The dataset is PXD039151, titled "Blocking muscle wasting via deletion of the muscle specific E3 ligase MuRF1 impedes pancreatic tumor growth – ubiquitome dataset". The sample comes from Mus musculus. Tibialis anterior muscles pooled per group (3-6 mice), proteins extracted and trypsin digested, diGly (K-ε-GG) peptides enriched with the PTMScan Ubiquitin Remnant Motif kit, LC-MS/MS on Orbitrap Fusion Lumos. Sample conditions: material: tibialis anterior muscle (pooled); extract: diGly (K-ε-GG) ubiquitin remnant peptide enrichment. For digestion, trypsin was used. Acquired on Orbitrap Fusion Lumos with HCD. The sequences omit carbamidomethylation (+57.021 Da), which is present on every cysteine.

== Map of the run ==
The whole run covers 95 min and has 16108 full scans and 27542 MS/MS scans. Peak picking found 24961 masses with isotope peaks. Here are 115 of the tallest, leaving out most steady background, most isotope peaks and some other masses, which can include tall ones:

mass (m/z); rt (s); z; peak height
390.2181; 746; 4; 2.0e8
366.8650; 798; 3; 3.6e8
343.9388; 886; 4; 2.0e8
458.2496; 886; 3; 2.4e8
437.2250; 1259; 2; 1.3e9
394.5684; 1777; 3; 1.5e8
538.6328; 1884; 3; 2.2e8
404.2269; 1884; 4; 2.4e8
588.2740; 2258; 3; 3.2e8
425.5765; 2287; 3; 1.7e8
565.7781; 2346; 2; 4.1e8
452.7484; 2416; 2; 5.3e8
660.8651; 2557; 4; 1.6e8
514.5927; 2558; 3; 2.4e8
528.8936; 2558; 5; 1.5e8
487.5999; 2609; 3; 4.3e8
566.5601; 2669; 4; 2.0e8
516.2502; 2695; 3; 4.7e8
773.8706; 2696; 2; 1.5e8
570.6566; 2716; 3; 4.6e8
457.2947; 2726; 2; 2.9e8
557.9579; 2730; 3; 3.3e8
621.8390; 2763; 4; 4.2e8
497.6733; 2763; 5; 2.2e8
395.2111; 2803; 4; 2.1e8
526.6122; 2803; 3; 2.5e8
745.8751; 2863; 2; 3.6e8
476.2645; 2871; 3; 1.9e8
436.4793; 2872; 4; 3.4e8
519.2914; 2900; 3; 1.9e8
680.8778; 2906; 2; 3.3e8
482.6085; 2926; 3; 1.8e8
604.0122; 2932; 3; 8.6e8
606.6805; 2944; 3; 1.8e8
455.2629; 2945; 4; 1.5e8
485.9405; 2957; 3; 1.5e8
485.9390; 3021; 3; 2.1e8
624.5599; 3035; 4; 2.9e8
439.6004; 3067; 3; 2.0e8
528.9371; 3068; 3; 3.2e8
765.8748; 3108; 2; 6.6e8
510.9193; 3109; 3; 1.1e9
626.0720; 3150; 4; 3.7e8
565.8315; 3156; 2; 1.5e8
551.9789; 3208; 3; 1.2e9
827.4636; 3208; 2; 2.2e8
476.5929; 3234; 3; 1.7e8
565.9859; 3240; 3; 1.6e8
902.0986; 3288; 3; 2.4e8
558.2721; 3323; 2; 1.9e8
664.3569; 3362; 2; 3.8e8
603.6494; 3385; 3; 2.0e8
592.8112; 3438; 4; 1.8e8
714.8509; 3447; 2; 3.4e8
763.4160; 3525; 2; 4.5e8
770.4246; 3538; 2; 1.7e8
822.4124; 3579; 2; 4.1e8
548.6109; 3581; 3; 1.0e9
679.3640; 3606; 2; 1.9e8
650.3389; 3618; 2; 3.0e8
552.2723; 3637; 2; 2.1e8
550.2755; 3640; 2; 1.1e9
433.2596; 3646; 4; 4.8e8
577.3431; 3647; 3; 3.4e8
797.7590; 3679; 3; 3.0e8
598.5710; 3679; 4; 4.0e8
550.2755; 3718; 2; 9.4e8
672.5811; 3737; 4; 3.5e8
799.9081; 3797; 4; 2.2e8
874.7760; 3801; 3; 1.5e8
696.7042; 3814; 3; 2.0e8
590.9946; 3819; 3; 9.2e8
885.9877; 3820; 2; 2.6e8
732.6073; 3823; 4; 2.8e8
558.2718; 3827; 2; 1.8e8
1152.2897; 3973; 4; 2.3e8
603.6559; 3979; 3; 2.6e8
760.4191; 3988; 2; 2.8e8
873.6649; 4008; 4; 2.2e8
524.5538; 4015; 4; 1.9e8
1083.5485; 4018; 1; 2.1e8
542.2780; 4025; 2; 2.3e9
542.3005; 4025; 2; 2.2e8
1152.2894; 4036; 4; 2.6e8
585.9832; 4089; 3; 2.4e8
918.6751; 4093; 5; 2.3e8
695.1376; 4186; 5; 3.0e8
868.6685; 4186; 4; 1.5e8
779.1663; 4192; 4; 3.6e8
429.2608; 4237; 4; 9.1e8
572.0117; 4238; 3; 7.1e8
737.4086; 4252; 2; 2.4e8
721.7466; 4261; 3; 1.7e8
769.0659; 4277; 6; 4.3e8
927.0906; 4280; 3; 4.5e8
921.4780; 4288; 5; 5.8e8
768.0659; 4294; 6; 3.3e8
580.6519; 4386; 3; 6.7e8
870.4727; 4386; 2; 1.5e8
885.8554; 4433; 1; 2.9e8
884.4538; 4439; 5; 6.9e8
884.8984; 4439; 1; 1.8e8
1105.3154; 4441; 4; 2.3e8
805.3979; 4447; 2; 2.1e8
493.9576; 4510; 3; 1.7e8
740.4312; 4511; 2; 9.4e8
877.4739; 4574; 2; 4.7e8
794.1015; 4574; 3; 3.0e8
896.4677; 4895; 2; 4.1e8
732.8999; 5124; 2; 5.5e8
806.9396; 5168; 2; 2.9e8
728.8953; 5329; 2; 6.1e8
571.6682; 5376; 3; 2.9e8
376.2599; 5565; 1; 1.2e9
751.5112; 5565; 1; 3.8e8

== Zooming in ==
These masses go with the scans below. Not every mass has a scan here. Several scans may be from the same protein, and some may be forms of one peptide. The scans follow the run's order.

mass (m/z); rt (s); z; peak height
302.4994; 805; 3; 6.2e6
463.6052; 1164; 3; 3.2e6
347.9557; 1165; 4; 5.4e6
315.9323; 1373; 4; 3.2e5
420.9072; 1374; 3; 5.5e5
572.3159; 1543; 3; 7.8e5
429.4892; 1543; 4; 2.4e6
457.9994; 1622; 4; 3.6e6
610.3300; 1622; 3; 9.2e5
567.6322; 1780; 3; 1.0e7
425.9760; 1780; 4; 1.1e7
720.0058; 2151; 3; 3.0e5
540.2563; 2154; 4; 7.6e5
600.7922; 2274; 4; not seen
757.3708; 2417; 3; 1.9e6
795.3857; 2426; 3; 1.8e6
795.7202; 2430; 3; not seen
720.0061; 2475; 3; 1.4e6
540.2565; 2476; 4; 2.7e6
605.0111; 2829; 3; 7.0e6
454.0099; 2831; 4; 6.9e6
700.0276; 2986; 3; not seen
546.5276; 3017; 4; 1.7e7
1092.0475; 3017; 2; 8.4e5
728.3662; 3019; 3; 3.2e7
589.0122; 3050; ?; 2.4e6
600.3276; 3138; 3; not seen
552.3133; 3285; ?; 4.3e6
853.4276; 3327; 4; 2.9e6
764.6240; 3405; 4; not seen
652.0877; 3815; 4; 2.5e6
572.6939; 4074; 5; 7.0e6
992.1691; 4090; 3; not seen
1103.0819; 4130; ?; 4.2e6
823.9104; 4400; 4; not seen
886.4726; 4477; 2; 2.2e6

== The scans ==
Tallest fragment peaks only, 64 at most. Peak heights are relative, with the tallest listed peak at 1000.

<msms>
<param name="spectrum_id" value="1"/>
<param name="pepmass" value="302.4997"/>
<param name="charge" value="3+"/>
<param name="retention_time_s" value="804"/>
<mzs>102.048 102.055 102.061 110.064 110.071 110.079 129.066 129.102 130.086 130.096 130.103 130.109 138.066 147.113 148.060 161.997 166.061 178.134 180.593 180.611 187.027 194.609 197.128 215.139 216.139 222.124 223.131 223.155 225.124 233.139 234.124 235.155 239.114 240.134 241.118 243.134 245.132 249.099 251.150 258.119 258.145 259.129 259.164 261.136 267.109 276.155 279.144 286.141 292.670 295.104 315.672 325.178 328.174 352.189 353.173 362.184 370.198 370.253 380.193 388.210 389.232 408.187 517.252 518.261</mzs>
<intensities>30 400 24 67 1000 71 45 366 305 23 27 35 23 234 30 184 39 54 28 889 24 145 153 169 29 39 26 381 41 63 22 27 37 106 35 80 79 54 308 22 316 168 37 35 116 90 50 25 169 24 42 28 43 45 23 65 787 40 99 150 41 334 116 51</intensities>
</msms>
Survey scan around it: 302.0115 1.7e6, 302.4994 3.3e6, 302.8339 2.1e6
Matches:
1) HIHELEK - probable
From: Myosin-4 (Myh4, Q5SX39) (or a close relative)
Fragment matches:
- y1+, 147.113
- y2+, 276.155
- y5++, 328.174
- b2+, 251.150
- b3+, 388.210
- b3++, 194.609
- b4+, 517.252
- b4++, 259.129
- b5++, 315.672
- b6++, 380.193
- y1-H2O+, 129.102
- y1-NH3+, 130.086
- y2-H2O+, 258.145
- b2-H2O+, 233.139
- b3-H2O+, 370.198
- a2+, 223.155
- int. EL-CO, 215.139
- int. EL-H2O, 225.124
- int. HE-CO, 239.114
- int. EL, 243.134
- int. HE-H2O, 249.099
- int. HE, 267.109
- E immonium, 102.055
- H immonium, 110.071

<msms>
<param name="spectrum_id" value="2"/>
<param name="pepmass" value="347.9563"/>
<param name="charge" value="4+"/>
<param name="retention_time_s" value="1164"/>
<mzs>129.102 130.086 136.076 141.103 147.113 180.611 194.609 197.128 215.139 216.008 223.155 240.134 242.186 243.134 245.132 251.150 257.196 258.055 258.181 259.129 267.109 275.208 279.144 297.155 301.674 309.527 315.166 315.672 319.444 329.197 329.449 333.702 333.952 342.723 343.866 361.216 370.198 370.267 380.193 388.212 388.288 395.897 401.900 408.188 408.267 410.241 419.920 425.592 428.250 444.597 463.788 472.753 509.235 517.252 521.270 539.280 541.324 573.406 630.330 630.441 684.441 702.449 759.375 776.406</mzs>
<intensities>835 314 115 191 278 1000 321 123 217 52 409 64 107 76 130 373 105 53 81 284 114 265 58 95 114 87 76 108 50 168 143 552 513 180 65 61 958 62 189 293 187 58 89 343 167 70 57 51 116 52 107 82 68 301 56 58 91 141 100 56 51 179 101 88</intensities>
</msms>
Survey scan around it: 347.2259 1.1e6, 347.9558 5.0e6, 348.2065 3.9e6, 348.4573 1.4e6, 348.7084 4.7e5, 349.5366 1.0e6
Against scan 1, this peptide measures about 483.32 Da heavier. Shared peaks include scan 1's b2+, b3+, b3++, b4+, b4++, b5++, b6++ and y1+.
Matches:
1) HIHELEK[GG]IKK - secure
From: Myosin-4 (Myh4, Q5SX39) (or a close relative)
Fragment matches:
- y1+, 147.113
- y2+, 275.208
- y3+, 388.288
- b2+, 251.150
- b3+, 388.212
- b3++, 194.609
- b4+, 517.252
- b4++, 259.129
- b5+, 630.330
- b5++, 315.672
- b6+, 759.375
- b6++, 380.193
- y1-H2O+, 129.102
- y1-NH3+, 130.086
- y2-H2O+, 257.196
- y2-NH3+, 258.181
- b3-H2O+, 370.198
- a2+, 223.155
- int. HELE, 509.235

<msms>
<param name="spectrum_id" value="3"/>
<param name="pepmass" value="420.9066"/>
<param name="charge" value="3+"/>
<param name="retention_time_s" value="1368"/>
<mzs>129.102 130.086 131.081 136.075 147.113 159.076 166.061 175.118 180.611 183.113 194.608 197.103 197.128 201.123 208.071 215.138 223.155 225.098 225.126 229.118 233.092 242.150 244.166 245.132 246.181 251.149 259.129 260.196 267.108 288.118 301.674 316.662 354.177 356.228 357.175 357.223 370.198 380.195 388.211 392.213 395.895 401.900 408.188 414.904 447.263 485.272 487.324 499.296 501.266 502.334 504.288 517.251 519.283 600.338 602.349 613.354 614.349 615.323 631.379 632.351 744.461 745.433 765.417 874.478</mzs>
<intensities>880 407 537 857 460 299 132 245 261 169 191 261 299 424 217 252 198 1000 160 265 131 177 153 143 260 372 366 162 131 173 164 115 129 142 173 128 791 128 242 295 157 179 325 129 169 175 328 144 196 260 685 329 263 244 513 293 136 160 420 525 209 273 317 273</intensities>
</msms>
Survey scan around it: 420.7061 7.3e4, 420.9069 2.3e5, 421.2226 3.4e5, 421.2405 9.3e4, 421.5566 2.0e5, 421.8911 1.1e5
Relative to scan 2, the neutral mass is about 128.10 Da lighter. Shared peaks include scan 2's b2+, b3+, b3++, b4+, b4++, b6++ and y1+. Moved by the same mass: that scan's y3+ to 260.196 (y2+ here).
Matches:
1) HIHELEK[GG]IK - secure
From: Myosin-4 (Myh4, Q5SX39) (or a close relative)
Fragment matches:
- y1+, 147.113
- y2+, 260.196
- y3+, 502.334
- y4+, 631.379
- y5+, 744.461
- b2+, 251.149
- b3+, 388.211
- b3++, 194.608
- b4+, 517.251
- b4++, 259.129
- b6++, 380.195
- b7++, 501.266
- y1-H2O+, 129.102
- y1-NH3+, 130.086
- y4-NH3+, 614.349
- b3-H2O+, 370.198
- a2+, 223.155
- precursor-H2O+++, 414.904
- int. LEK[GG], 485.272

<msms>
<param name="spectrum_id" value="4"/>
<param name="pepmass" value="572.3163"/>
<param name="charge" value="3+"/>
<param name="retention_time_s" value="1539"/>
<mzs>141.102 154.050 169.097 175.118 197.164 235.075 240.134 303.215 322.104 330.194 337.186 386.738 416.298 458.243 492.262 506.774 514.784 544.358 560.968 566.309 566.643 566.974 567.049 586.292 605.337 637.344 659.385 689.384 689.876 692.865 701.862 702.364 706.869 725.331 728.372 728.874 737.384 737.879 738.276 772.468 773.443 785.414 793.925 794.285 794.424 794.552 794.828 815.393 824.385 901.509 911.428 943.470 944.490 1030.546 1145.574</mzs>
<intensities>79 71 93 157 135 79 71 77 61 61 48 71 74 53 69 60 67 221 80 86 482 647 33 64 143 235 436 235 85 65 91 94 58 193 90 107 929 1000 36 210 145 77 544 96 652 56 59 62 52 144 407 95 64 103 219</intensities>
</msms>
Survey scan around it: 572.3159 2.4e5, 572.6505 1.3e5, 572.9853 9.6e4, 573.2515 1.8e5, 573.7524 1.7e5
Matches:
1) KIAEKDEEIDQLKR - secure
From: Myosin-4 (Myh4, Q5SX39) (or a close relative)
Fragment matches:
- y1+, 175.118
- y2+, 303.215
- y3+, 416.298
- y4+, 544.358
- y5+, 659.385
- y5++, 330.194
- y6+, 772.468
- y6++, 386.738
- y7+, 901.509
- y8+, 1030.546
- y9+, 1145.574
- y10++, 637.344
- y11++, 701.862
- y12++, 737.384
- y13++, 793.925
- b8+, 943.470
- b10++, 586.292
- b12++, 706.869
- y8-H2O++, 506.774
- y11-H2O++, 692.865
- y12-H2O++, 728.372
- y12-NH3++, 728.874
- y13-NH3++, 785.414
- precursor-H2O+++, 566.309
- precursor-NH3+++, 566.643
- precursor-NH3+++ M+1, 566.974
- y11++ M+1, 702.364
- y12++ M+1, 737.879
- y13++ M+1, 794.424

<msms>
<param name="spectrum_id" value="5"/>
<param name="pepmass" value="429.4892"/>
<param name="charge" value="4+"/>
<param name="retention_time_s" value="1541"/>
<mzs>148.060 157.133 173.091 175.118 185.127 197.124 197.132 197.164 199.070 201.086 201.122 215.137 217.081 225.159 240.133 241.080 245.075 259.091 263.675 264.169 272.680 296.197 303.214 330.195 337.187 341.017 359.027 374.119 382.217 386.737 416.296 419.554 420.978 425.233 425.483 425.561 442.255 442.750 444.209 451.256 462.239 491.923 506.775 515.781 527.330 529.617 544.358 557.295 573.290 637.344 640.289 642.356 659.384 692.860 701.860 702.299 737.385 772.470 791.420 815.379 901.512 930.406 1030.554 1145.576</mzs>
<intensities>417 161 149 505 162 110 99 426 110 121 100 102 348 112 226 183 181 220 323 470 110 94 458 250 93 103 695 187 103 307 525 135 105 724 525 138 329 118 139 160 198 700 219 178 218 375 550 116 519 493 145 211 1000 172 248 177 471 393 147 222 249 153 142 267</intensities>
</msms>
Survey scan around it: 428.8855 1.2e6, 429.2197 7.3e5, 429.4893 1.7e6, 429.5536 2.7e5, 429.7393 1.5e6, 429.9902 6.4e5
Same neutral mass as scan 4, in a different charge state and at about the same time. Shared peaks include scan 4's y6+, y6++, y7+, y8+, y9+, y10++, y11++ and y12++.
Matches:
1) KIAEKDEEIDQLKR - secure
From: Myosin-4 (Myh4, Q5SX39) (or a close relative)
Fragment matches:
- y1+, 175.118
- y2+, 303.214
- y3+, 416.296
- y4+, 544.358
- y4++, 272.680
- y5+, 659.384
- y5++, 330.195
- y6+, 772.470
- y6++, 386.737
- y7+, 901.512
- y7++, 451.256
- y8+, 1030.554
- y8++, 515.781
- y9+, 1145.576
- y9++, 573.290
- y10++, 637.344
- y10+++, 425.233
- y11++, 701.860
- y12++, 737.385
- y12+++, 491.923
- y13+++, 529.617
- y4-NH3+, 527.330
- y4-NH3++, 264.169
- y5-NH3+, 642.356
- y7-H2O++, 442.255
- y7-NH3++, 442.750
- y8-H2O++, 506.775
- y11-H2O++, 692.860
- b2-NH3+, 225.159
- b3-NH3+, 296.197
- int. IA-CO, 157.133
- int. AE-CO, 173.091
- int. IA, 185.127
- int. AE, 201.086
- int. DE-CO, 217.081
- int. EE-H2O, 241.080
- int. DE, 245.075
- int. EE, 259.091
- int. DEE, 374.119
- int. AEKD, 444.209

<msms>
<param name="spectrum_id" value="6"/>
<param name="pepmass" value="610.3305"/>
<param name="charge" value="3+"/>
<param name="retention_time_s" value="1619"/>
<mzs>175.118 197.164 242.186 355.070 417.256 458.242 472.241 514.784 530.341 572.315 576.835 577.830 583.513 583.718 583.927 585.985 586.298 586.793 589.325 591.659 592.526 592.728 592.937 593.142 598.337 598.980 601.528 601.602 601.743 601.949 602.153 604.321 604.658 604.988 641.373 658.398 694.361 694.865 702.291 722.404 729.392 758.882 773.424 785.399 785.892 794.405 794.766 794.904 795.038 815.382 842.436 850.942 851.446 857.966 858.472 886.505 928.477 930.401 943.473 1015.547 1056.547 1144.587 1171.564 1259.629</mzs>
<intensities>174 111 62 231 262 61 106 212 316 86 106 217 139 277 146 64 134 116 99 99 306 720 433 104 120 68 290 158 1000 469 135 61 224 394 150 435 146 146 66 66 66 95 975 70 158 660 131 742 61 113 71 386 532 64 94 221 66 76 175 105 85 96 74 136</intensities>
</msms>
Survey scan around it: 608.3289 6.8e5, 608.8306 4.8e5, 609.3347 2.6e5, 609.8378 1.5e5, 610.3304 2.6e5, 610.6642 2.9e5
Compared with scan 5, the neutral mass is about 114.04 Da heavier. Recurring here: scan 5's y1+. Shifted by that mass: that scan's y2+ to 417.256, y3+ to 530.341, y4+ to 658.398, y5+ to 773.424, y6+ to 886.505.
Matches:
1) KIAEKDEEIDQLK[GG]R - secure
From: Myosin-4 (Myh4, Q5SX39) (or a close relative)
Fragment matches:
- y1+, 175.118
- y2+, 417.256
- y3+, 530.341
- y4+, 658.398
- y5+, 773.424
- y6+, 886.505
- y7+, 1015.547
- y8+, 1144.587
- y9+, 1259.629
- y10++, 694.361
- y11++, 758.882
- y12++, 794.405
- y13++, 850.942
- b2+, 242.186
- b8+, 943.473
- b8++, 472.241
- b9+, 1056.547
- b10+, 1171.564
- b10++, 586.298
- y4-NH3+, 641.373
- y12-H2O++, 785.399
- y12-NH3++, 785.892
- y13-NH3++, 842.436
- precursor-H2O+++, 604.321
- precursor-NH3+++, 604.658
- precursor-NH3+++ M+1, 604.988
- y10++ M+1, 694.865
- y12++ M+1, 794.904
- y13++ M+1, 851.446

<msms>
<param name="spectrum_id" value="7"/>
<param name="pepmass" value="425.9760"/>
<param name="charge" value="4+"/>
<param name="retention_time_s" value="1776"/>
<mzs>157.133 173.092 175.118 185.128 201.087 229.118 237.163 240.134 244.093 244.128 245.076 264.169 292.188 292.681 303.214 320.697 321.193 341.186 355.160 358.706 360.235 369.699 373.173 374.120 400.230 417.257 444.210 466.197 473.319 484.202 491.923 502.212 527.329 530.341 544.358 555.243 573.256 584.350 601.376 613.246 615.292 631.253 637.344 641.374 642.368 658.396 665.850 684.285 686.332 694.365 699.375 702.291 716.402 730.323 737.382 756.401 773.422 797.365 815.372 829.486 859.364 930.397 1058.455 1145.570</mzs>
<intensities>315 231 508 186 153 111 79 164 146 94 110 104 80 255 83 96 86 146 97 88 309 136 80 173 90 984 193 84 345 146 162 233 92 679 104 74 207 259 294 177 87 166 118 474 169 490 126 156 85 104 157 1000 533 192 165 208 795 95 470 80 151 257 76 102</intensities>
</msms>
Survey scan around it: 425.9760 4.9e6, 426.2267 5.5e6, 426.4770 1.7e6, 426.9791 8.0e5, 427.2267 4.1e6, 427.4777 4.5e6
Against scan 6, the neutral mass is about 128.09 Da lighter. The peaks in common include that scan's y1+, y2+, y3+, y4+, y5+ and y10++. Moved by the same mass: scan 6's b8+ to 815.372 (b7+ here).
Matches:
1) IAEKDEEIDQLK[GG]R - secure
From: Myosin-4 (Myh4, Q5SX39) (or a close relative)
Fragment matches:
- y1+, 175.118
- y2+, 417.257
- y3+, 530.341
- y4+, 658.396
- y5+, 773.422
- y10++, 694.365
- b2+, 185.128
- b6+, 686.332
- b7+, 815.372
- y2-NH3+, 400.230
- y4-NH3+, 641.374
- y4-NH3++, 321.193
- y5-NH3+, 756.401
- b7-H2O+, 797.365
- a2+, 157.133
- int. EKD-H2O, 355.160
- int. EKD, 373.173
- int. DEE, 374.120
- int. AEKD, 444.210
- int. EKDE, 502.212

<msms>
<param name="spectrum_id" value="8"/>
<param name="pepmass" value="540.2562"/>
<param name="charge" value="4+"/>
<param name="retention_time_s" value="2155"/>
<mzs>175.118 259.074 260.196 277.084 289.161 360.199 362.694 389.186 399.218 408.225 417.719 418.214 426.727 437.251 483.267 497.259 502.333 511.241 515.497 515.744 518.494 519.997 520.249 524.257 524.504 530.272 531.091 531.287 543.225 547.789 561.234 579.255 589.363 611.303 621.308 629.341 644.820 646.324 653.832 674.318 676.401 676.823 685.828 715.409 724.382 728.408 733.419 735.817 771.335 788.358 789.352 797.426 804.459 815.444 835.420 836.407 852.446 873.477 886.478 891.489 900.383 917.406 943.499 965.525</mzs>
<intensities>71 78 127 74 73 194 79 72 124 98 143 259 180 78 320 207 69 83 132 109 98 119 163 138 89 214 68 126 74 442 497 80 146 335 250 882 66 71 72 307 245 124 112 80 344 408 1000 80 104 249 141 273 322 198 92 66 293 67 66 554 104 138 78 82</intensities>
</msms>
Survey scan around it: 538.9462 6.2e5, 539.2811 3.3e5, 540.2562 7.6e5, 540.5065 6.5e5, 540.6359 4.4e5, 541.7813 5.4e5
Matches:
1) KMEGDLNEM[Oxidation]EIQLNHANR - secure
From: Myosin-4 (Myh4, Q5SX39) (or a close relative)
Fragment matches:
- y1+, 175.118
- y2+, 289.161
- y3+, 360.199
- y4+, 497.259
- y5+, 611.303
- y6+, 724.382
- y6++, 362.694
- y7+, 852.446
- y7++, 426.727
- y8+, 965.525
- y8++, 483.267
- y9++, 547.789
- y10++, 621.308
- y11++, 685.828
- b3+, 389.186
- b5+, 561.234
- b6+, 674.318
- b7+, 788.358
- b8+, 917.406
- y7-NH3+, 835.420
- y7-NH3++, 418.214
- y11-CH4SO++, 653.832
- y11-H2O++, 676.823
- b5-H2O+, 543.225
- b7-NH3+, 771.335
- b8-NH3+, 900.383
- a6+, 646.324
- precursor-CH4SO++++, 524.257
- int. EM[Oxidation]-H2O, 259.074
- int. EM[Oxidation], 277.084
- precursor-CH4SO++++ M+1, 524.504

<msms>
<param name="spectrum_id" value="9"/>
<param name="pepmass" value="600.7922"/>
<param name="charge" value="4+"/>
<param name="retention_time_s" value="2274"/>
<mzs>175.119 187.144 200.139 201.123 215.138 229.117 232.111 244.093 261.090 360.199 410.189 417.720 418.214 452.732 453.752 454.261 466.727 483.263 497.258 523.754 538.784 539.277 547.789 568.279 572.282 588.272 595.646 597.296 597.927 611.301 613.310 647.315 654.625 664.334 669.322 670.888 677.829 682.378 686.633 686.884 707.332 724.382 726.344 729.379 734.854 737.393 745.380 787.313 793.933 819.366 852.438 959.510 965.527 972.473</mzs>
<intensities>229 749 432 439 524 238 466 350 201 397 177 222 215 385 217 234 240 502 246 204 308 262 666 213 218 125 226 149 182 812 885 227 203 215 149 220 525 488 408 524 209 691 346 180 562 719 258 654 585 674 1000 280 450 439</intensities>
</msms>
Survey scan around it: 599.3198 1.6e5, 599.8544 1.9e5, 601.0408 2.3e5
Against scan 8, the neutral mass is about 242.14 Da heavier. Shared peaks include scan 8's y3+, y4+, y5+, y6+, y7+, y8+, y8++ and y9++.
Matches:
1) K[GG]KM[Oxidation]EGDLNEMEIQLNHANR - uncertain
2) KK[GG]M[Oxidation]EGDLNEMEIQLNHANR - uncertain
From: Myosin-4 (Myh4, Q5SX39) (or a close relative)
Fragment matches (best match):
- y1+, 175.119
- y3+, 360.199
- y4+, 497.258
- y5+, 611.301
- y6+, 724.382
- y7+, 852.438
- y8+, 965.527
- y8++, 483.263
- y9++, 547.789
- y10++, 613.310
- y11++, 677.829
- y12++, 734.854
- b4+, 647.315
- b6+, 819.366
- b6++, 410.189
- b7++, 466.727
- b8++, 523.754
- b9++, 588.272
- b14+++, 597.296
- y7-NH3++, 418.214
- y9-H2O++, 538.784
- y9-NH3++, 539.277
- y11-NH3++, 669.322
- y12-NH3++, 726.344
- int. DL-CO, 201.123
- int. DL, 229.117
- int. NE, 244.093
- int. EM, 261.090

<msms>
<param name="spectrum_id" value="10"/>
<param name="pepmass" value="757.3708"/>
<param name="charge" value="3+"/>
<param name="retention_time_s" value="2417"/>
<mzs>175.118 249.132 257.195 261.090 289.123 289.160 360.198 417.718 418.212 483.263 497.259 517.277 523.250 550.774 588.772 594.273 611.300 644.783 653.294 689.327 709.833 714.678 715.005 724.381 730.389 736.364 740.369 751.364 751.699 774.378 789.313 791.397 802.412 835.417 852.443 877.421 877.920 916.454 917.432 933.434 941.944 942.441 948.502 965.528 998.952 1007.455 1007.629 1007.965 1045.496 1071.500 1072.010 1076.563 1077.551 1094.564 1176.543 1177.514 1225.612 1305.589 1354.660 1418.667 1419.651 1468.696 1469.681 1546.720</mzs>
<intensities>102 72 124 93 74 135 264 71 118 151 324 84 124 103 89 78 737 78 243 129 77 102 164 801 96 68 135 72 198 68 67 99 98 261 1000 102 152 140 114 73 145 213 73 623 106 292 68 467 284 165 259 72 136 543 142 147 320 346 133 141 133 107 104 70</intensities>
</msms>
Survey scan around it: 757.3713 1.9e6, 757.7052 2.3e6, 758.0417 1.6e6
Against scan 8, this peptide measures about 112.09 Da heavier. Shared peaks include scan 8's y2+, y3+, y4+, y5+, y6+, y7+, y8+ and y8++.
Matches:
1) KKMEGDLNEMEIQLNHANR - secure
From: Myosin-4 (Myh4, Q5SX39) (or a close relative)
Fragment matches:
- y1+, 175.118
- y2+, 289.160
- y3+, 360.198
- y4+, 497.259
- y4++, 249.132
- y5+, 611.300
- y6+, 724.381
- y7+, 852.443
- y8+, 965.528
- y8++, 483.263
- y9+, 1094.564
- y10+, 1225.612
- y11+, 1354.660
- y12+, 1468.696
- y13++, 791.397
- y15++, 877.421
- y16++, 941.944
- y17++, 1007.455
- y18++, 1071.500
- b2+, 257.195
- b4+, 517.277
- b6+, 689.327
- b7+, 802.412
- b8+, 916.454
- b9+, 1045.496
- b9++, 523.250
- b10+, 1176.543
- b10++, 588.772
- b11+, 1305.589
- b11++, 653.294
- b12+, 1418.667
- b12++, 709.833
- b13+, 1546.720
- y5-NH3+, 594.273
- y7-NH3+, 835.417
- y7-NH3++, 418.212
- y8-NH3+, 948.502
- y9-H2O+, 1076.563
- y9-NH3+, 1077.551
- y16-NH3++, 933.434
- y17-NH3++, 998.952
- b11-NH3++, 644.783
- precursor-H2O+++, 751.364
- precursor-NH3+++, 751.699
- int. ME, 261.090
- y15++ M+1, 877.920
- y16++ M+1, 942.441
- y17++ M+1, 1007.965
- y18++ M+1, 1072.010

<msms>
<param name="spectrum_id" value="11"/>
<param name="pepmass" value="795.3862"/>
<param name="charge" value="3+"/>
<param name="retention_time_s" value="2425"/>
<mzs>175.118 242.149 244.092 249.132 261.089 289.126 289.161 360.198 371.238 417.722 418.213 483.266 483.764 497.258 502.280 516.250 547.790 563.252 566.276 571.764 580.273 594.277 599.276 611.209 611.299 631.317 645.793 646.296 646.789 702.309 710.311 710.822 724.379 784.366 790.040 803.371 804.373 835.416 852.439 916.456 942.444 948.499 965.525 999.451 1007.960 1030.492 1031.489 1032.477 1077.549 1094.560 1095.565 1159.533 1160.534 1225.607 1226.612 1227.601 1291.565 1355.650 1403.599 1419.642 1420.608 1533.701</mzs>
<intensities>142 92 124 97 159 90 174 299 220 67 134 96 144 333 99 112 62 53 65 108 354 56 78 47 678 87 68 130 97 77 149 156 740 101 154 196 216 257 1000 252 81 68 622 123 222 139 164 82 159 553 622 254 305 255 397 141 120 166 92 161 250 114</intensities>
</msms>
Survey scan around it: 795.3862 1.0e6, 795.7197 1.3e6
Relative to scan 10, the neutral mass is about 114.05 Da heavier. Shared peaks include that scan's y4++, y5+, y6+, y7+, y8+, y8++, y9+ and y10+. Moved by the same mass: that scan's b2+ to 371.238, b4+ to 631.317, b6+ to 803.371, b7+ to 916.456, b8+ to 1030.492.
Matches:
1) K[GG]KMEGDLNEMEIQLNHANR - uncertain
2) KK[GG]MEGDLNEMEIQLNHANR - uncertain
From: Myosin-4 (Myh4, Q5SX39) (or a close relative)
Fragment matches (best match):
- y1+, 175.118
- y2+, 289.161
- y3+, 360.198
- y4+, 497.258
- y4++, 249.132
- y5+, 611.299
- y6+, 724.379
- y7+, 852.439
- y8+, 965.525
- y8++, 483.266
- y9+, 1094.560
- y9++, 547.790
- y10+, 1225.607
- b2+, 371.238
- b3+, 502.280
- b4+, 631.317
- b6+, 803.371
- b7+, 916.456
- b8+, 1030.492
- b9+, 1159.533
- b9++, 580.273
- b10++, 645.793
- b11++, 710.311
- y5-NH3+, 594.277
- y7-NH3+, 835.416
- y7-NH3++, 418.213
- y8-NH3+, 948.499
- y9-NH3+, 1077.549
- b9-NH3++, 571.764
- int. IQ, 242.149
- int. NE, 244.092
- int. ME, 261.089
- b8+ M+1, 1031.489
- y9+ M+1, 1095.565
- b9+ M+1, 1160.534

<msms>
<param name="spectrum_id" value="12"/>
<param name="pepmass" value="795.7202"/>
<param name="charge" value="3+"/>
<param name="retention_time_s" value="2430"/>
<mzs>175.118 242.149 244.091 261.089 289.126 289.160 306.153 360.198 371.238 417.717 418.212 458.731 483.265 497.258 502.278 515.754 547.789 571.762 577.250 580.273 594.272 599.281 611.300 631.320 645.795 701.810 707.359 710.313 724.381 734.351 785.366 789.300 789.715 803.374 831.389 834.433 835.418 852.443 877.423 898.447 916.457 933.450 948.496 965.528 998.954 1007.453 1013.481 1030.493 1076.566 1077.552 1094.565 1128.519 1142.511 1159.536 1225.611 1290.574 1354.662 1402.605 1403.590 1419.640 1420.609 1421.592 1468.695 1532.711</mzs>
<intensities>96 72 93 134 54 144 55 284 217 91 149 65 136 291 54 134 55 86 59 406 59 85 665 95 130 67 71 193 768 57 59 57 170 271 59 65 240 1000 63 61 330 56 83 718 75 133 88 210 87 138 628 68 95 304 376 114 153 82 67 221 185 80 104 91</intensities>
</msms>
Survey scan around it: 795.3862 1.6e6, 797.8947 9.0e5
Matches:
1) KK[GG]MEGDLNEMEIQLNHANR as its M+1 isotope - probable
2) K[GG]KMEGDLNEMEIQLNHANR as its M+1 isotope - outside chance
From: Myosin-4 (Myh4, Q5SX39) (or a close relative)
Fragment matches (best match):
- y1+, 175.118
- y2+, 289.160
- y3+, 360.198
- y4+, 497.258
- y5+, 611.300
- y5++, 306.153
- y6+, 724.381
- y7+, 852.443
- y8+, 965.528
- y8++, 483.265
- y9+, 1094.565
- y9++, 547.789
- y10+, 1225.611
- y11+, 1354.662
- y12+, 1468.695
- y15++, 877.423
- y17++, 1007.453
- y18++, 1128.519
- b2+, 371.238
- b3+, 502.278
- b4+, 631.320
- b6+, 803.374
- b7+, 916.457
- b7++, 458.731
- b8+, 1030.493
- b8++, 515.754
- b9+, 1159.536
- b9++, 580.273
- b10+, 1290.574
- b10++, 645.795
- b11+, 1419.640
- b11++, 710.313
- b12+, 1532.711
- y5-NH3+, 594.272
- y6-NH3+, 707.359
- y7-NH3+, 835.418
- y7-NH3++, 418.212
- y8-NH3+, 948.496
- y9-H2O+, 1076.566
- y9-NH3+, 1077.552
- y17-NH3++, 998.954
- b6-H2O+, 785.366
- b7-H2O+, 898.447
- b8-NH3+, 1013.481
- b9-NH3+, 1142.511
- b9-NH3++, 571.762
- b11-NH3+, 1402.605
- b11-NH3++, 701.810
- precursor-NH3+++, 789.715
- int. IQ, 242.149
- int. NE, 244.091
- int. ME, 261.089

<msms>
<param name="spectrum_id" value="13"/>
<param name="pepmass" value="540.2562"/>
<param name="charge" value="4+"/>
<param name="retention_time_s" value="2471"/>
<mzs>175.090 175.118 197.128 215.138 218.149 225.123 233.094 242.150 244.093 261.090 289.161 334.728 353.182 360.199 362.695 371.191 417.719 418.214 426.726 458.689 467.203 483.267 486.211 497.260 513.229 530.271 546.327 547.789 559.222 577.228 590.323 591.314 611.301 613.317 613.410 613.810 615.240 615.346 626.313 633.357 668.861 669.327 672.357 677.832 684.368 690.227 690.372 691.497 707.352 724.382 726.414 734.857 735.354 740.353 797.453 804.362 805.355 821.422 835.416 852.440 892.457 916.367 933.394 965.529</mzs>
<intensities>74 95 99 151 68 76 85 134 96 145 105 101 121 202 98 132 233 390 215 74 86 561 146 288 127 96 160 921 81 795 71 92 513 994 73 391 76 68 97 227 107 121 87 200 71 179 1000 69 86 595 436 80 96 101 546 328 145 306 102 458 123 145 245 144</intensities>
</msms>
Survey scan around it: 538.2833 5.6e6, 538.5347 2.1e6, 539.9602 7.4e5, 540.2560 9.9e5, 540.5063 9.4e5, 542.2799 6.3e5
The same precursor as scan 8, but 5 min later. A modification may sit on another residue here, which would move the fragments between the two sites. Recurring here: that scan's y5+, y6+, y6++, y7+, y7++, y8+, y8++ and y9++.
Matches:
1) KM[Oxidation]EGDLNEMEIQLNHANR - secure
From: Myosin-4 (Myh4, Q5SX39) (or a close relative)
Fragment matches:
- y1+, 175.118
- y2+, 289.161
- y3+, 360.199
- y4+, 497.260
- y5+, 611.301
- y6+, 724.382
- y6++, 362.695
- y7+, 852.440
- y7++, 426.726
- y8+, 965.529
- y8++, 483.267
- y9++, 547.789
- y10++, 613.317
- y11++, 677.832
- y12++, 734.857
- b5+, 577.228
- b7+, 804.362
- b8+, 933.394
- b8++, 467.203
- y6-NH3+, 707.352
- y7-NH3+, 835.416
- y7-NH3++, 418.214
- y11-NH3++, 669.327
- b5-CH4SO+, 513.229
- b5-H2O+, 559.222
- b6-CH4SO+, 626.313
- b7-CH4SO+, 740.353
- b8-NH3+, 916.367
- b8-NH3++, 458.689
- int. EM-CO, 233.094
- int. IQ, 242.150
- int. NE, 244.093
- int. EM, 261.090
- int. EIQ-H2O, 353.182
- int. EIQ, 371.191
- y12++ M+1, 735.354

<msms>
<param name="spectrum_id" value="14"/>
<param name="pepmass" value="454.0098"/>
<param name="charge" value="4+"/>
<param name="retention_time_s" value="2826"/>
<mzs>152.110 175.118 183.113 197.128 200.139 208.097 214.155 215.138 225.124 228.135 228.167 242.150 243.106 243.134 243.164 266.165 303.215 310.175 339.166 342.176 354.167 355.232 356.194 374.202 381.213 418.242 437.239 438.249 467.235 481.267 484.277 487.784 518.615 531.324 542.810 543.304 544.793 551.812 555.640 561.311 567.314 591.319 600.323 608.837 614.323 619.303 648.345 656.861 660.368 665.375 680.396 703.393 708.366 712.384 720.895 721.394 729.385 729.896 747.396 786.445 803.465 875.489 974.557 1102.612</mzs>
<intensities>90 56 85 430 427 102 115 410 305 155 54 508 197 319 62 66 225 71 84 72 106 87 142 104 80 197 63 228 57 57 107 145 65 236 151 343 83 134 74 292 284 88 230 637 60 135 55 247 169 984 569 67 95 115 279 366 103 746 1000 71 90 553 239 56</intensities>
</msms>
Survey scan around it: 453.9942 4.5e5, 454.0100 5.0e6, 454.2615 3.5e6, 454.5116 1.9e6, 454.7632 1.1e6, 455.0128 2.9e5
Matches:
1) IQLELNQVKSEIDRK - secure
From: Myosin-4 (Myh4, Q5SX39) (or a close relative)
Fragment matches:
- y2+, 303.215
- y2++, 152.110
- y3+, 418.242
- y4+, 531.324
- y4++, 266.165
- y5+, 660.368
- y6+, 747.396
- y6++, 374.202
- y7+, 875.489
- y7++, 438.249
- y8+, 974.557
- y8++, 487.784
- y9+, 1102.612
- y9++, 551.812
- y10++, 608.837
- y11++, 665.375
- y12++, 729.896
- y13++, 786.445
- y14+++, 567.314
- b2+, 242.150
- b3+, 355.232
- b4+, 484.277
- y6-H2O+, 729.385
- y9-H2O++, 542.810
- y9-NH3++, 543.304
- y10-NH3++, 600.323
- y11-NH3++, 656.861
- y12-H2O++, 720.895
- y12-NH3++, 721.394
- b2-NH3+, 225.124
- a2+, 214.155
- int. LN-CO, 200.139
- int. LE-CO, 215.138
- int. LN, 228.135
- int. NQ, 243.106
- int. LE, 243.134
- int. NQV, 342.176
- int. LNQ, 356.194

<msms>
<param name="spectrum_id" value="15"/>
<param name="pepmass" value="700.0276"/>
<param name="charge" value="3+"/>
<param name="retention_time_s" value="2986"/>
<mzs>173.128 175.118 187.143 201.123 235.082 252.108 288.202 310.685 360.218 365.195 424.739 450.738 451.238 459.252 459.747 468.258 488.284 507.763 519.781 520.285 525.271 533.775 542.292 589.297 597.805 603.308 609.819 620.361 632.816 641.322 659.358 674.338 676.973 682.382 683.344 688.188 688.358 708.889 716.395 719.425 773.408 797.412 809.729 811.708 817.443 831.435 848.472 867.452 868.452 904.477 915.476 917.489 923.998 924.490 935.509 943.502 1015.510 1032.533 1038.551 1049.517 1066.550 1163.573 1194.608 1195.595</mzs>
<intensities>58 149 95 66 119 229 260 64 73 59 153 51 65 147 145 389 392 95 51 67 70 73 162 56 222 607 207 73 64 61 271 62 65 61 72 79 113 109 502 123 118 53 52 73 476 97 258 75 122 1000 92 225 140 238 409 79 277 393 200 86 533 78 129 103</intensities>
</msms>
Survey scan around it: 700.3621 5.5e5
Matches:
1) NHIRVVESMQSTLDAEIR - uncertain
2) NHLRVVESMQSTLDAEIR - uncertain
From: Myosin-4 (Myh4, Q5SX39) (or a close relative)
Fragment matches (best match):
- y1+, 175.118
- y2+, 288.202
- y4+, 488.284
- y5+, 603.308
- y6+, 716.395
- y7+, 817.443
- y8+, 904.477
- y9+, 1032.533
- y10+, 1163.573
- y15++, 867.452
- y16++, 923.998
- b2+, 252.108
- b3+, 365.195
- b5+, 620.361
- b5++, 310.685
- b6+, 719.425
- b6++, 360.218
- b7+, 848.472
- b7++, 424.739
- b8+, 935.509
- b8++, 468.258
- b9+, 1066.550
- b9++, 533.775
- b10+, 1194.608
- b10++, 597.805
- b11++, 641.322
- y9-NH3+, 1015.510
- y9-H2O++, 507.763
- y16-NH3++, 915.476
- b2-NH3+, 235.082
- b7-NH3+, 831.435
- b8-H2O+, 917.489
- b8-H2O++, 459.252
- b8-NH3++, 459.747
- b9-NH3+, 1049.517
- b9-NH3++, 525.271
- b10-NH3++, 589.297
- b11-NH3++, 632.816
- b12-NH3++, 683.344
- a9+, 1038.551

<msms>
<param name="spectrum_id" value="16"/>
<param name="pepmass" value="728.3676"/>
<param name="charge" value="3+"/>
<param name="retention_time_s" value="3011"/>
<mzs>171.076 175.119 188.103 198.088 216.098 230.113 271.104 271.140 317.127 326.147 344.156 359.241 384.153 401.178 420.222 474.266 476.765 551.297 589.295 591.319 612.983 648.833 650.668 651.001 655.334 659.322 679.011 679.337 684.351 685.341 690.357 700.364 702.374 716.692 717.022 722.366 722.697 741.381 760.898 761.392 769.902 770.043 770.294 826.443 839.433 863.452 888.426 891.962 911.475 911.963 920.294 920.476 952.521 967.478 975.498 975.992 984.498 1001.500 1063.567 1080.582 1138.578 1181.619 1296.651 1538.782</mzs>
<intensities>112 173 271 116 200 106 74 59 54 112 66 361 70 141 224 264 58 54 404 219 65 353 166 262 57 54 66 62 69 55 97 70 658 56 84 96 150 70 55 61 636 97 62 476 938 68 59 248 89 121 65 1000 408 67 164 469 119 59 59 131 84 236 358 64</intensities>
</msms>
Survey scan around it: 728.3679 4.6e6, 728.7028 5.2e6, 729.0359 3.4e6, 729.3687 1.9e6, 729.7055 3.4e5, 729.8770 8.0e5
Matches:
1) NTQGMLK[GG]DTQLHLDDALR - secure
From: Myosin-4 (Myh4, Q5SX39)
Fragment matches:
- y1+, 175.119
- y3+, 359.241
- y4+, 474.266
- y5+, 589.295
- y6+, 702.374
- y7+, 839.433
- y7++, 420.222
- y8+, 952.521
- y8++, 476.765
- y9+, 1080.582
- y10+, 1181.619
- y10++, 591.319
- y11+, 1296.651
- y11++, 648.833
- y12+, 1538.782
- y12++, 769.902
- y13++, 826.443
- y14++, 891.962
- y15++, 920.476
- y16++, 984.498
- y17+++, 690.357
- b2+, 216.098
- b3+, 344.156
- b4+, 401.178
- y6-NH3+, 685.341
- y9-NH3+, 1063.567
- y12-H2O++, 760.898
- y12-NH3++, 761.392
- y15-H2O++, 911.475
- y15-NH3++, 911.963
- y16-H2O++, 975.498
- y16-NH3++, 975.992
- b2-H2O+, 198.088
- b3-H2O+, 326.147
- b4-NH3+, 384.153
- a2+, 188.103
- precursor-H2O+++, 722.366
- precursor-NH3+++, 722.697
- int. TQ, 230.113
- int. QGM, 317.127

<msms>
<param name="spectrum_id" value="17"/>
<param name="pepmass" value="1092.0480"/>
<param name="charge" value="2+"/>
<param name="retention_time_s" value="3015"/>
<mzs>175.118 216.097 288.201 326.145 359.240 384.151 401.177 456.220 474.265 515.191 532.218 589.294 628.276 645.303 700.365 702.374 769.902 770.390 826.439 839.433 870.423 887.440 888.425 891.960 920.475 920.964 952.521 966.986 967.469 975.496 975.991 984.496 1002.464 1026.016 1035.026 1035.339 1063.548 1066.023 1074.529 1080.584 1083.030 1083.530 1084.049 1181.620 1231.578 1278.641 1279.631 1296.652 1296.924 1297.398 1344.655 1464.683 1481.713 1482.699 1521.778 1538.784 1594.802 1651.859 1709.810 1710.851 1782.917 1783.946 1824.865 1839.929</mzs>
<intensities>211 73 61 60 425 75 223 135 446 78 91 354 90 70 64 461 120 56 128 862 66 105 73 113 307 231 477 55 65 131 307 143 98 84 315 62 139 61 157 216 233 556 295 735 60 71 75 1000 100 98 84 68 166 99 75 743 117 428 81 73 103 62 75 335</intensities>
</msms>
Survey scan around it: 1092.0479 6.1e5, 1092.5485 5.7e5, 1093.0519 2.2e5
Same neutral mass as scan 16, in a different charge state and at about the same time. Shared peaks include that scan's y10+, y11+, y12+, y12++, y13++, y14++, y15++ and y16++.
Matches:
1) NTQGMLK[GG]DTQLHLDDALR - secure
From: Myosin-4 (Myh4, Q5SX39)
Fragment matches:
- y1+, 175.118
- y2+, 288.201
- y3+, 359.240
- y4+, 474.265
- y5+, 589.294
- y6+, 702.374
- y7+, 839.433
- y8+, 952.521
- y9+, 1080.584
- y10+, 1181.620
- y11+, 1296.652
- y12+, 1538.784
- y12++, 769.902
- y13+, 1651.859
- y13++, 826.439
- y14+, 1782.917
- y14++, 891.960
- y15+, 1839.929
- y15++, 920.475
- y16++, 984.496
- y17++, 1035.026
- b2+, 216.097
- b4+, 401.177
- b5+, 532.218
- b6+, 645.303
- b7+, 887.440
- b8+, 1002.464
- b10+, 1231.578
- b11+, 1344.655
- b12+, 1481.713
- b13+, 1594.802
- b14+, 1709.810
- b15+, 1824.865
- y9-NH3+, 1063.548
- y11-H2O+, 1278.641
- y11-NH3+, 1279.631
- y12-NH3+, 1521.778
- y16-H2O++, 975.496
- y16-NH3++, 975.991
- y17-H2O++, 1026.016
- b3-H2O+, 326.145
- b4-NH3+, 384.151
- b5-NH3+, 515.191
- b6-NH3+, 628.276
- b7-NH3+, 870.423
- b12-NH3+, 1464.683
- precursor-H2O++, 1083.030
- precursor-NH3++, 1083.530

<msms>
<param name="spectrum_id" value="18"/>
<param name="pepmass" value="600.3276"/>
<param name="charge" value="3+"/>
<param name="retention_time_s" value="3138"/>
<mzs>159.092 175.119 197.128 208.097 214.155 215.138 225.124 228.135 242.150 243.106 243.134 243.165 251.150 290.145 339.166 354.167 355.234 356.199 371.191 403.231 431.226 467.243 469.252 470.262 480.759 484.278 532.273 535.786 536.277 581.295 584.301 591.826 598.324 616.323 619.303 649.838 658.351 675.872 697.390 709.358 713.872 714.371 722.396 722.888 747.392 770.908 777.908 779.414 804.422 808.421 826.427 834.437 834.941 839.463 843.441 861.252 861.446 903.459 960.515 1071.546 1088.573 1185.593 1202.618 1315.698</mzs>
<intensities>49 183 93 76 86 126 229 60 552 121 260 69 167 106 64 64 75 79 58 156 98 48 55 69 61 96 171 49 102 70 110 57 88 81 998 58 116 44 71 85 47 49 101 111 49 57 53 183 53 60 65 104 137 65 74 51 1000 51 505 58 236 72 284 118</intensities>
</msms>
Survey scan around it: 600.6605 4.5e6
Compared with scan 14, this peptide measures about 14.05 Da lighter. Recurring here: scan 14's b2+, b3+ and b4+. Moved by the same mass, divided by the ion's charge: that scan's y7+ to 861.446 (y6+ here), y7++ to 431.226 (y6++ here), y8+ to 960.515 (y7+ here), y8++ to 480.759 (y7++ here), y9+ to 1088.573 (y8+ here).
Matches:
1) IQLELNQVK[GG]SEIDR - secure
From: Myosin-4 (Myh4, Q5SX39) (or a close relative)
Fragment matches:
- y1+, 175.119
- y2+, 290.145
- y3+, 403.231
- y4+, 532.273
- y5+, 619.303
- y6+, 861.446
- y6++, 431.226
- y7+, 960.515
- y7++, 480.759
- y8+, 1088.573
- y9+, 1202.618
- y10+, 1315.698
- y10++, 658.351
- y12++, 779.414
- y13++, 843.441
- b2+, 242.150
- b3+, 355.234
- b4+, 484.278
- b7+, 839.463
- y8-NH3+, 1071.546
- y8-H2O++, 535.786
- y8-NH3++, 536.277
- y9-NH3+, 1185.593
- y10-NH3++, 649.838
- y11-H2O++, 713.872
- y11-NH3++, 714.371
- y12-NH3++, 770.908
- y13-H2O++, 834.437
- y13-NH3++, 834.941
- b2-NH3+, 225.124
- b4-NH3+, 467.243
- b13-NH3++, 804.422
- a2+, 214.155
- int. LE-CO, 215.138
- int. LN, 228.135
- int. LE, 243.134
- int. QLE, 371.191
- int. LELN, 470.262

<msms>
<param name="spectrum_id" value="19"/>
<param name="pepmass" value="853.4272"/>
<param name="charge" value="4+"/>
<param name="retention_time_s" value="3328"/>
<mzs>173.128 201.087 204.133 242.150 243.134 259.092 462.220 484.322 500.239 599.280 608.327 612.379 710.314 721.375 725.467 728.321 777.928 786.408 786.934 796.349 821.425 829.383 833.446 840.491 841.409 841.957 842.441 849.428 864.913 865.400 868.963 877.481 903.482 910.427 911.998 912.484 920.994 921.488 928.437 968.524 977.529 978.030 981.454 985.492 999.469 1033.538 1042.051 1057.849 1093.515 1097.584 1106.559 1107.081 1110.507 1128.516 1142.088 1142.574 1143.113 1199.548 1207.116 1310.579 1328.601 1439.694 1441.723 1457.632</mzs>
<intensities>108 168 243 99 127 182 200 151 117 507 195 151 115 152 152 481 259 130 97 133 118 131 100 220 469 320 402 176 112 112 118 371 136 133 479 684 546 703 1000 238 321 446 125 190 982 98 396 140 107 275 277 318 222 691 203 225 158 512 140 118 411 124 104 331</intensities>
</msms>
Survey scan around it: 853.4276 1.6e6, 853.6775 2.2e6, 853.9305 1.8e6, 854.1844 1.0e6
Matches:
1) IKK[GG]QIDQEKSELQASLEEAEASLEHEEGK - uncertain
2) IK[GG]KQIDQEKSELQASLEEAEASLEHEEGK - uncertain
From: Myosin-4 (Myh4, Q5SX39)
Fragment matches (best match):
- y2+, 204.133
- y4+, 462.220
- y5+, 599.280
- y6+, 728.321
- y7+, 841.409
- y8+, 928.437
- y9+, 999.469
- y9++, 500.239
- y10+, 1128.516
- y11+, 1199.548
- y12+, 1328.601
- y13+, 1457.632
- y15++, 829.383
- y16++, 864.913
- y20++, 1093.515
- b3+, 484.322
- b4+, 612.379
- b5+, 725.467
- b6+, 840.491
- b8+, 1097.584
- b11++, 721.375
- b12++, 777.928
- b13++, 841.957
- b14++, 877.481
- b15++, 920.994
- b16++, 977.529
- b17++, 1042.051
- b18++, 1106.559
- b19++, 1142.088
- y6-H2O+, 710.314
- y8-H2O+, 910.427
- y9-H2O+, 981.454
- y10-H2O+, 1110.507
- y12-H2O+, 1310.579
- b13-NH3++, 833.446
- b14-NH3++, 868.963
- b15-H2O++, 911.998
- b15-NH3++, 912.484
- b16-H2O++, 968.524
- b17-NH3++, 1033.538
- int. EA, 201.087
- int. QI, 242.150
- int. EL, 243.134
- int. EE, 259.092
- b15++ M+1, 921.488
- b16++ M+1, 978.030

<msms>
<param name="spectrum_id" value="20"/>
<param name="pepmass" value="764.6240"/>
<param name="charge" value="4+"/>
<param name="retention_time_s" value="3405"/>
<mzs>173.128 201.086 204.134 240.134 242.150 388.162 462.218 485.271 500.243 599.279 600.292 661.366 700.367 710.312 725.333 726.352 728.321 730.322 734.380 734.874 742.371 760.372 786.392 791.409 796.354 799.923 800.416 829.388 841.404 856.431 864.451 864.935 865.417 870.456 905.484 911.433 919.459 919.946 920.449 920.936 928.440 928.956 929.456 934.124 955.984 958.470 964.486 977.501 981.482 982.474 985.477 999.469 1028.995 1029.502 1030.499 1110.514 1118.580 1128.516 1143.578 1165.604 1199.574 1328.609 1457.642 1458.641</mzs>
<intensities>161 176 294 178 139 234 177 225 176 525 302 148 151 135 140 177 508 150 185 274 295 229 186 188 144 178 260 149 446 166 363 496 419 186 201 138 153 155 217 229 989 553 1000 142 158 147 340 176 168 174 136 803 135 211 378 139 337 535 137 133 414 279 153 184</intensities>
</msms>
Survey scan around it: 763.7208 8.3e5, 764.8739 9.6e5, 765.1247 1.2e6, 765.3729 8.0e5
Matches:
1) KQIDQEKSELQASLEEAEASLEHEEGK - secure
From: Myosin-4 (Myh4, Q5SX39)
Fragment matches:
- y2+, 204.134
- y4+, 462.218
- y5+, 599.279
- y6+, 728.321
- y7+, 841.404
- y8+, 928.440
- y9+, 999.469
- y9++, 500.243
- y10+, 1128.516
- y11+, 1199.574
- y11++, 600.292
- y12+, 1328.609
- y13+, 1457.642
- y15++, 829.388
- y18++, 985.477
- b4+, 485.271
- b6+, 742.371
- b7+, 870.456
- b14++, 799.923
- b15++, 864.451
- b16++, 928.956
- b17++, 964.486
- b18++, 1028.995
- b23+++, 865.417
- y6-H2O+, 710.312
- y9-H2O+, 981.482
- y10-H2O+, 1110.514
- b2-NH3+, 240.134
- b6-NH3+, 725.333
- b13-H2O++, 734.380
- b13-NH3++, 734.874
- b14-NH3++, 791.409
- b16-H2O++, 919.946
- b16-NH3++, 920.449
- b17-NH3++, 955.984
- precursor-NH3++++, 760.372
- int. EA, 201.086
- int. QI, 242.150
- b16++ M+1, 929.456
- b18++ M+1, 1029.502
- y13+ M+1, 1458.641

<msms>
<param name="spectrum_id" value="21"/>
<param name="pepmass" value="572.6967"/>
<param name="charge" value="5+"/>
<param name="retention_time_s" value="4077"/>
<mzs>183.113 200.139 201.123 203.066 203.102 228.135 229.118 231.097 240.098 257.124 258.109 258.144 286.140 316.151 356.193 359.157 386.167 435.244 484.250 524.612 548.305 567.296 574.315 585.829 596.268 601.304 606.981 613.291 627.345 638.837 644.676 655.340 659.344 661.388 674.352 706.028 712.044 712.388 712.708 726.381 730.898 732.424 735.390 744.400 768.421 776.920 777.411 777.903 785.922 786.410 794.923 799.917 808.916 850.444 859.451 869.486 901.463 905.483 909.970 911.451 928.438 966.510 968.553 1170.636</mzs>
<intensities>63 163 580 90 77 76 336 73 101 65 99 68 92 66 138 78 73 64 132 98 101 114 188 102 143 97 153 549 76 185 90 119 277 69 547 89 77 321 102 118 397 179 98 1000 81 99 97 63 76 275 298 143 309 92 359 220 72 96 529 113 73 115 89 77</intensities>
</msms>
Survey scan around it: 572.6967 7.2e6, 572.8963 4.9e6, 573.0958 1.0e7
Matches:
1) NLQQEISDLTEQIAEGGKHIHELEK - secure
From: Myosin-4 (Myh4, Q5SX39) (or a close relative)
Fragment matches:
- y5+, 655.340
- y6+, 768.421
- y7+, 905.483
- y10++, 574.315
- y11++, 638.837
- y12++, 674.352
- y13++, 730.898
- y14++, 794.923
- y15++, 859.451
- y16++, 909.970
- y16+++, 606.981
- y17++, 966.510
- y17+++, 644.676
- b2+, 228.135
- b3+, 356.193
- b4+, 484.250
- b5+, 613.291
- b6+, 726.381
- b8+, 928.438
- y2-H2O+, 258.144
- y14-H2O++, 785.922
- y14-NH3++, 786.410
- y15-H2O++, 850.444
- y16-NH3++, 901.463
- b5-NH3+, 596.268
- a2+, 200.139
- int. IS-H2O, 183.113
- int. IS, 201.123
- int. SD, 203.066
- int. TE-CO, 203.102
- int. DL, 229.118
- int. TE, 231.097
- int. QE-H2O, 240.098
- int. QQ, 257.124
- int. QE, 258.109
- int. ISD, 316.151
- int. TEQ, 359.157
- int. QQE, 386.167

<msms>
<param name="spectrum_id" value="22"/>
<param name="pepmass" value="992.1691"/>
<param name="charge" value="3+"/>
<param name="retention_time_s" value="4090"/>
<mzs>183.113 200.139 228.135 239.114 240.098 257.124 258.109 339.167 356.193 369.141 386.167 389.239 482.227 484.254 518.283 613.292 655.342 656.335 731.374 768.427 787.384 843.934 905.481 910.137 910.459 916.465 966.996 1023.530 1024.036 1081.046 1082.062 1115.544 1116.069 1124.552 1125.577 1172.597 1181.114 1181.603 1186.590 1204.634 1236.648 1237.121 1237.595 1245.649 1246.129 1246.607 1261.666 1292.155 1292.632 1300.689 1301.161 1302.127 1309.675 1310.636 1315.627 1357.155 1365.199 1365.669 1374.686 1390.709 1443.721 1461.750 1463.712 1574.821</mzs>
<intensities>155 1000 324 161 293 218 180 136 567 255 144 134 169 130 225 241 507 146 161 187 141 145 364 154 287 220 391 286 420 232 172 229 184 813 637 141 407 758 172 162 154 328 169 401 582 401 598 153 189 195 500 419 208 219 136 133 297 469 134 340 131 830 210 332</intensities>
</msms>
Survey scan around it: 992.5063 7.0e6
Matches:
1) NLQQEISDLTEQIAEGGK[GG]HIHELEK as its M+1 isotope - secure
From: Myosin-4 (Myh4, Q5SX39) (or a close relative)
Fragment matches:
- y3+, 389.239
- y4+, 518.283
- y5+, 655.342
- y6+, 768.427
- y7+, 905.481
- y9+, 1204.634
- y10+, 1261.666
- y11+, 1390.709
- y12+, 1461.750
- y12++, 731.374
- y13+, 1574.821
- y15++, 916.465
- y16++, 966.996
- y17++, 1023.530
- y18++, 1081.046
- y19++, 1124.552
- y20++, 1181.114
- y21++, 1245.649
- y22++, 1309.675
- b2+, 228.135
- b3+, 356.193
- b4+, 484.254
- b5+, 613.292
- y12-H2O+, 1443.721
- y19-H2O++, 1115.544
- y19-NH3++, 1116.069
- y20-NH3++, 1172.597
- y21-NH3++, 1237.121
- y22-NH3++, 1301.161
- y23-NH3++, 1365.199
- b3-NH3+, 339.167
- a2+, 200.139
- int. QE-H2O, 240.098
- int. QQ, 257.124
- int. QE, 258.109
- int. QQE, 386.167
- y17++ M+1, 1024.036

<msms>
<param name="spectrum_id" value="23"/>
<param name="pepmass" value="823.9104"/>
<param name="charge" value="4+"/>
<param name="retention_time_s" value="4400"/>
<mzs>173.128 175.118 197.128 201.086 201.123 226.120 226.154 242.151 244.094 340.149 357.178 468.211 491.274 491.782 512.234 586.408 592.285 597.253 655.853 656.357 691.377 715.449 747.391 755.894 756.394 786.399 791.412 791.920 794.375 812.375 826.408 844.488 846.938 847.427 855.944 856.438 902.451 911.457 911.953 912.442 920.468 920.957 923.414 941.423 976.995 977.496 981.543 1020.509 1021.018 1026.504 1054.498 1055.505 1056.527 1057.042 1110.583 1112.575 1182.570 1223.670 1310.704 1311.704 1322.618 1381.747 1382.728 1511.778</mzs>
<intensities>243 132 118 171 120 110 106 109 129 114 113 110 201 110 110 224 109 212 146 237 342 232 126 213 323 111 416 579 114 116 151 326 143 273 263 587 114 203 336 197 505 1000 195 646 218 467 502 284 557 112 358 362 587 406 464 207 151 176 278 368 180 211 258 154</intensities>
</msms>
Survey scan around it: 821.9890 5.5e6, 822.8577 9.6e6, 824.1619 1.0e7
Matches:
1) [Gln->pyro-Glu]-QIDQEKSELQASLEEAEASLEHEEGKILR - secure
From: Myosin-4 (Myh4, Q5SX39)
Fragment matches:
- y1+, 175.118
- y5+, 586.408
- y6+, 715.449
- y7+, 844.488
- y8+, 981.543
- y8++, 491.274
- y9+, 1110.583
- y10+, 1223.670
- y11+, 1310.704
- y11++, 655.853
- y12+, 1381.747
- y12++, 691.377
- y13++, 755.894
- y14++, 791.412
- y15++, 855.944
- y16++, 920.468
- y17++, 976.995
- y18++, 1020.509
- b3+, 340.149
- b4+, 468.211
- b5+, 597.253
- b7+, 812.375
- b8+, 941.423
- b9+, 1054.498
- b10+, 1182.570
- y13-NH3++, 747.391
- y15-H2O++, 846.938
- y15-NH3++, 847.427
- y16-H2O++, 911.457
- y16-NH3++, 911.953
- b7-H2O+, 794.375
- b8-H2O+, 923.414
- b12-H2O+, 1322.618
- a2+, 197.128
- a9+, 1026.504
- int. SL-CO, 173.128
- int. EA, 201.086
- int. SL, 201.123
- int. LQ, 242.151
- int. DQ, 244.094
- int. IDQ, 357.178
- y13++ M+1, 756.394
- y14++ M+1, 791.920
- y17++ M+1, 977.496
- y18++ M+1, 1021.018
- b9+ M+1, 1055.505
- y11+ M+1, 1311.704

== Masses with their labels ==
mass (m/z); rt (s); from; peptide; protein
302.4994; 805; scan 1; HIHELEK; Myh4 (or a close relative)
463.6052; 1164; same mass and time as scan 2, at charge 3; HIHELEK[GG]IKK; Myh4 (or a close relative)
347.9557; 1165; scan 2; HIHELEK[GG]IKK; Myh4 (or a close relative)
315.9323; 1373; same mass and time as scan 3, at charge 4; HIHELEK[GG]IK; Myh4 (or a close relative)
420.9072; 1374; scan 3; HIHELEK[GG]IK; Myh4 (or a close relative)
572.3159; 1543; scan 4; KIAEKDEEIDQLKR; Myh4 (or a close relative)
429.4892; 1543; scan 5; KIAEKDEEIDQLKR; Myh4 (or a close relative)
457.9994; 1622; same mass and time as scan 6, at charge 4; KIAEKDEEIDQLK[GG]R; Myh4 (or a close relative)
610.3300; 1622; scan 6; KIAEKDEEIDQLK[GG]R; Myh4 (or a close relative)
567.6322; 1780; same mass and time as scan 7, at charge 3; IAEKDEEIDQLK[GG]R; Myh4 (or a close relative)
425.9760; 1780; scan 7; IAEKDEEIDQLK[GG]R; Myh4 (or a close relative)
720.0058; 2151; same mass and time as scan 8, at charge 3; KMEGDLNEM[Oxidation]EIQLNHANR; Myh4 (or a close relative)
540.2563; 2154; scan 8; KMEGDLNEM[Oxidation]EIQLNHANR; Myh4 (or a close relative)
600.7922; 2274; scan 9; K[GG]KM[Oxidation]EGDLNEMEIQLNHANR (site uncertain); Myh4 (or a close relative)
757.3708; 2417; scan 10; KKMEGDLNEMEIQLNHANR; Myh4 (or a close relative)
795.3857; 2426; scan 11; K[GG]KMEGDLNEMEIQLNHANR (site uncertain); Myh4 (or a close relative)
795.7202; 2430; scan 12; KK[GG]MEGDLNEMEIQLNHANR as its M+1 isotope (site uncertain); Myh4 (or a close relative)
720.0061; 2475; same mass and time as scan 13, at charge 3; KM[Oxidation]EGDLNEMEIQLNHANR; Myh4 (or a close relative)
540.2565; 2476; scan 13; KM[Oxidation]EGDLNEMEIQLNHANR; Myh4 (or a close relative)
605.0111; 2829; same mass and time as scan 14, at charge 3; IQLELNQVKSEIDRK; Myh4 (or a close relative)
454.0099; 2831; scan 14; IQLELNQVKSEIDRK; Myh4 (or a close relative)
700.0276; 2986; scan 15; NHIRVVESMQSTLDAEIR (I or L uncertain); Myh4 (or a close relative)
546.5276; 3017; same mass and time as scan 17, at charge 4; NTQGMLK[GG]DTQLHLDDALR; Myh4
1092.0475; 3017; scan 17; NTQGMLK[GG]DTQLHLDDALR; Myh4
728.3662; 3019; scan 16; NTQGMLK[GG]DTQLHLDDALR; Myh4
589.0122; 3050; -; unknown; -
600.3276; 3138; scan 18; IQLELNQVK[GG]SEIDR; Myh4 (or a close relative)
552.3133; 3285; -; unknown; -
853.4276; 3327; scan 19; IKK[GG]QIDQEKSELQASLEEAEASLEHEEGK (site uncertain); Myh4
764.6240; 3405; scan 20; KQIDQEKSELQASLEEAEASLEHEEGK; Myh4
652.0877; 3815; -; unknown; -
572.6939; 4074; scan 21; NLQQEISDLTEQIAEGGKHIHELEK; Myh4 (or a close relative)
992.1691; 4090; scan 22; NLQQEISDLTEQIAEGGK[GG]HIHELEK as its M+1 isotope; Myh4 (or a close relative)
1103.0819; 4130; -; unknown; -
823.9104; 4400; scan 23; [Gln->pyro-Glu]-QIDQEKSELQASLEEAEASLEHEEGKILR; Myh4
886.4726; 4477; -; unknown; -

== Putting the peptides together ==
- Scans 1, 2, 3, 4, 5, 6, 7, 8, 9, 10, 11, 12, 13, 14, 15, 16, 17, 18, 19, 20, 21, 22 and 23: 15 peptides of Myosin-4 (Myh4, Q5SX39). These scans cover residues 1508-1610, 1620-1638 and 1649-1666 of its 1939 residues. 11 of the peptides could also come from a close relative.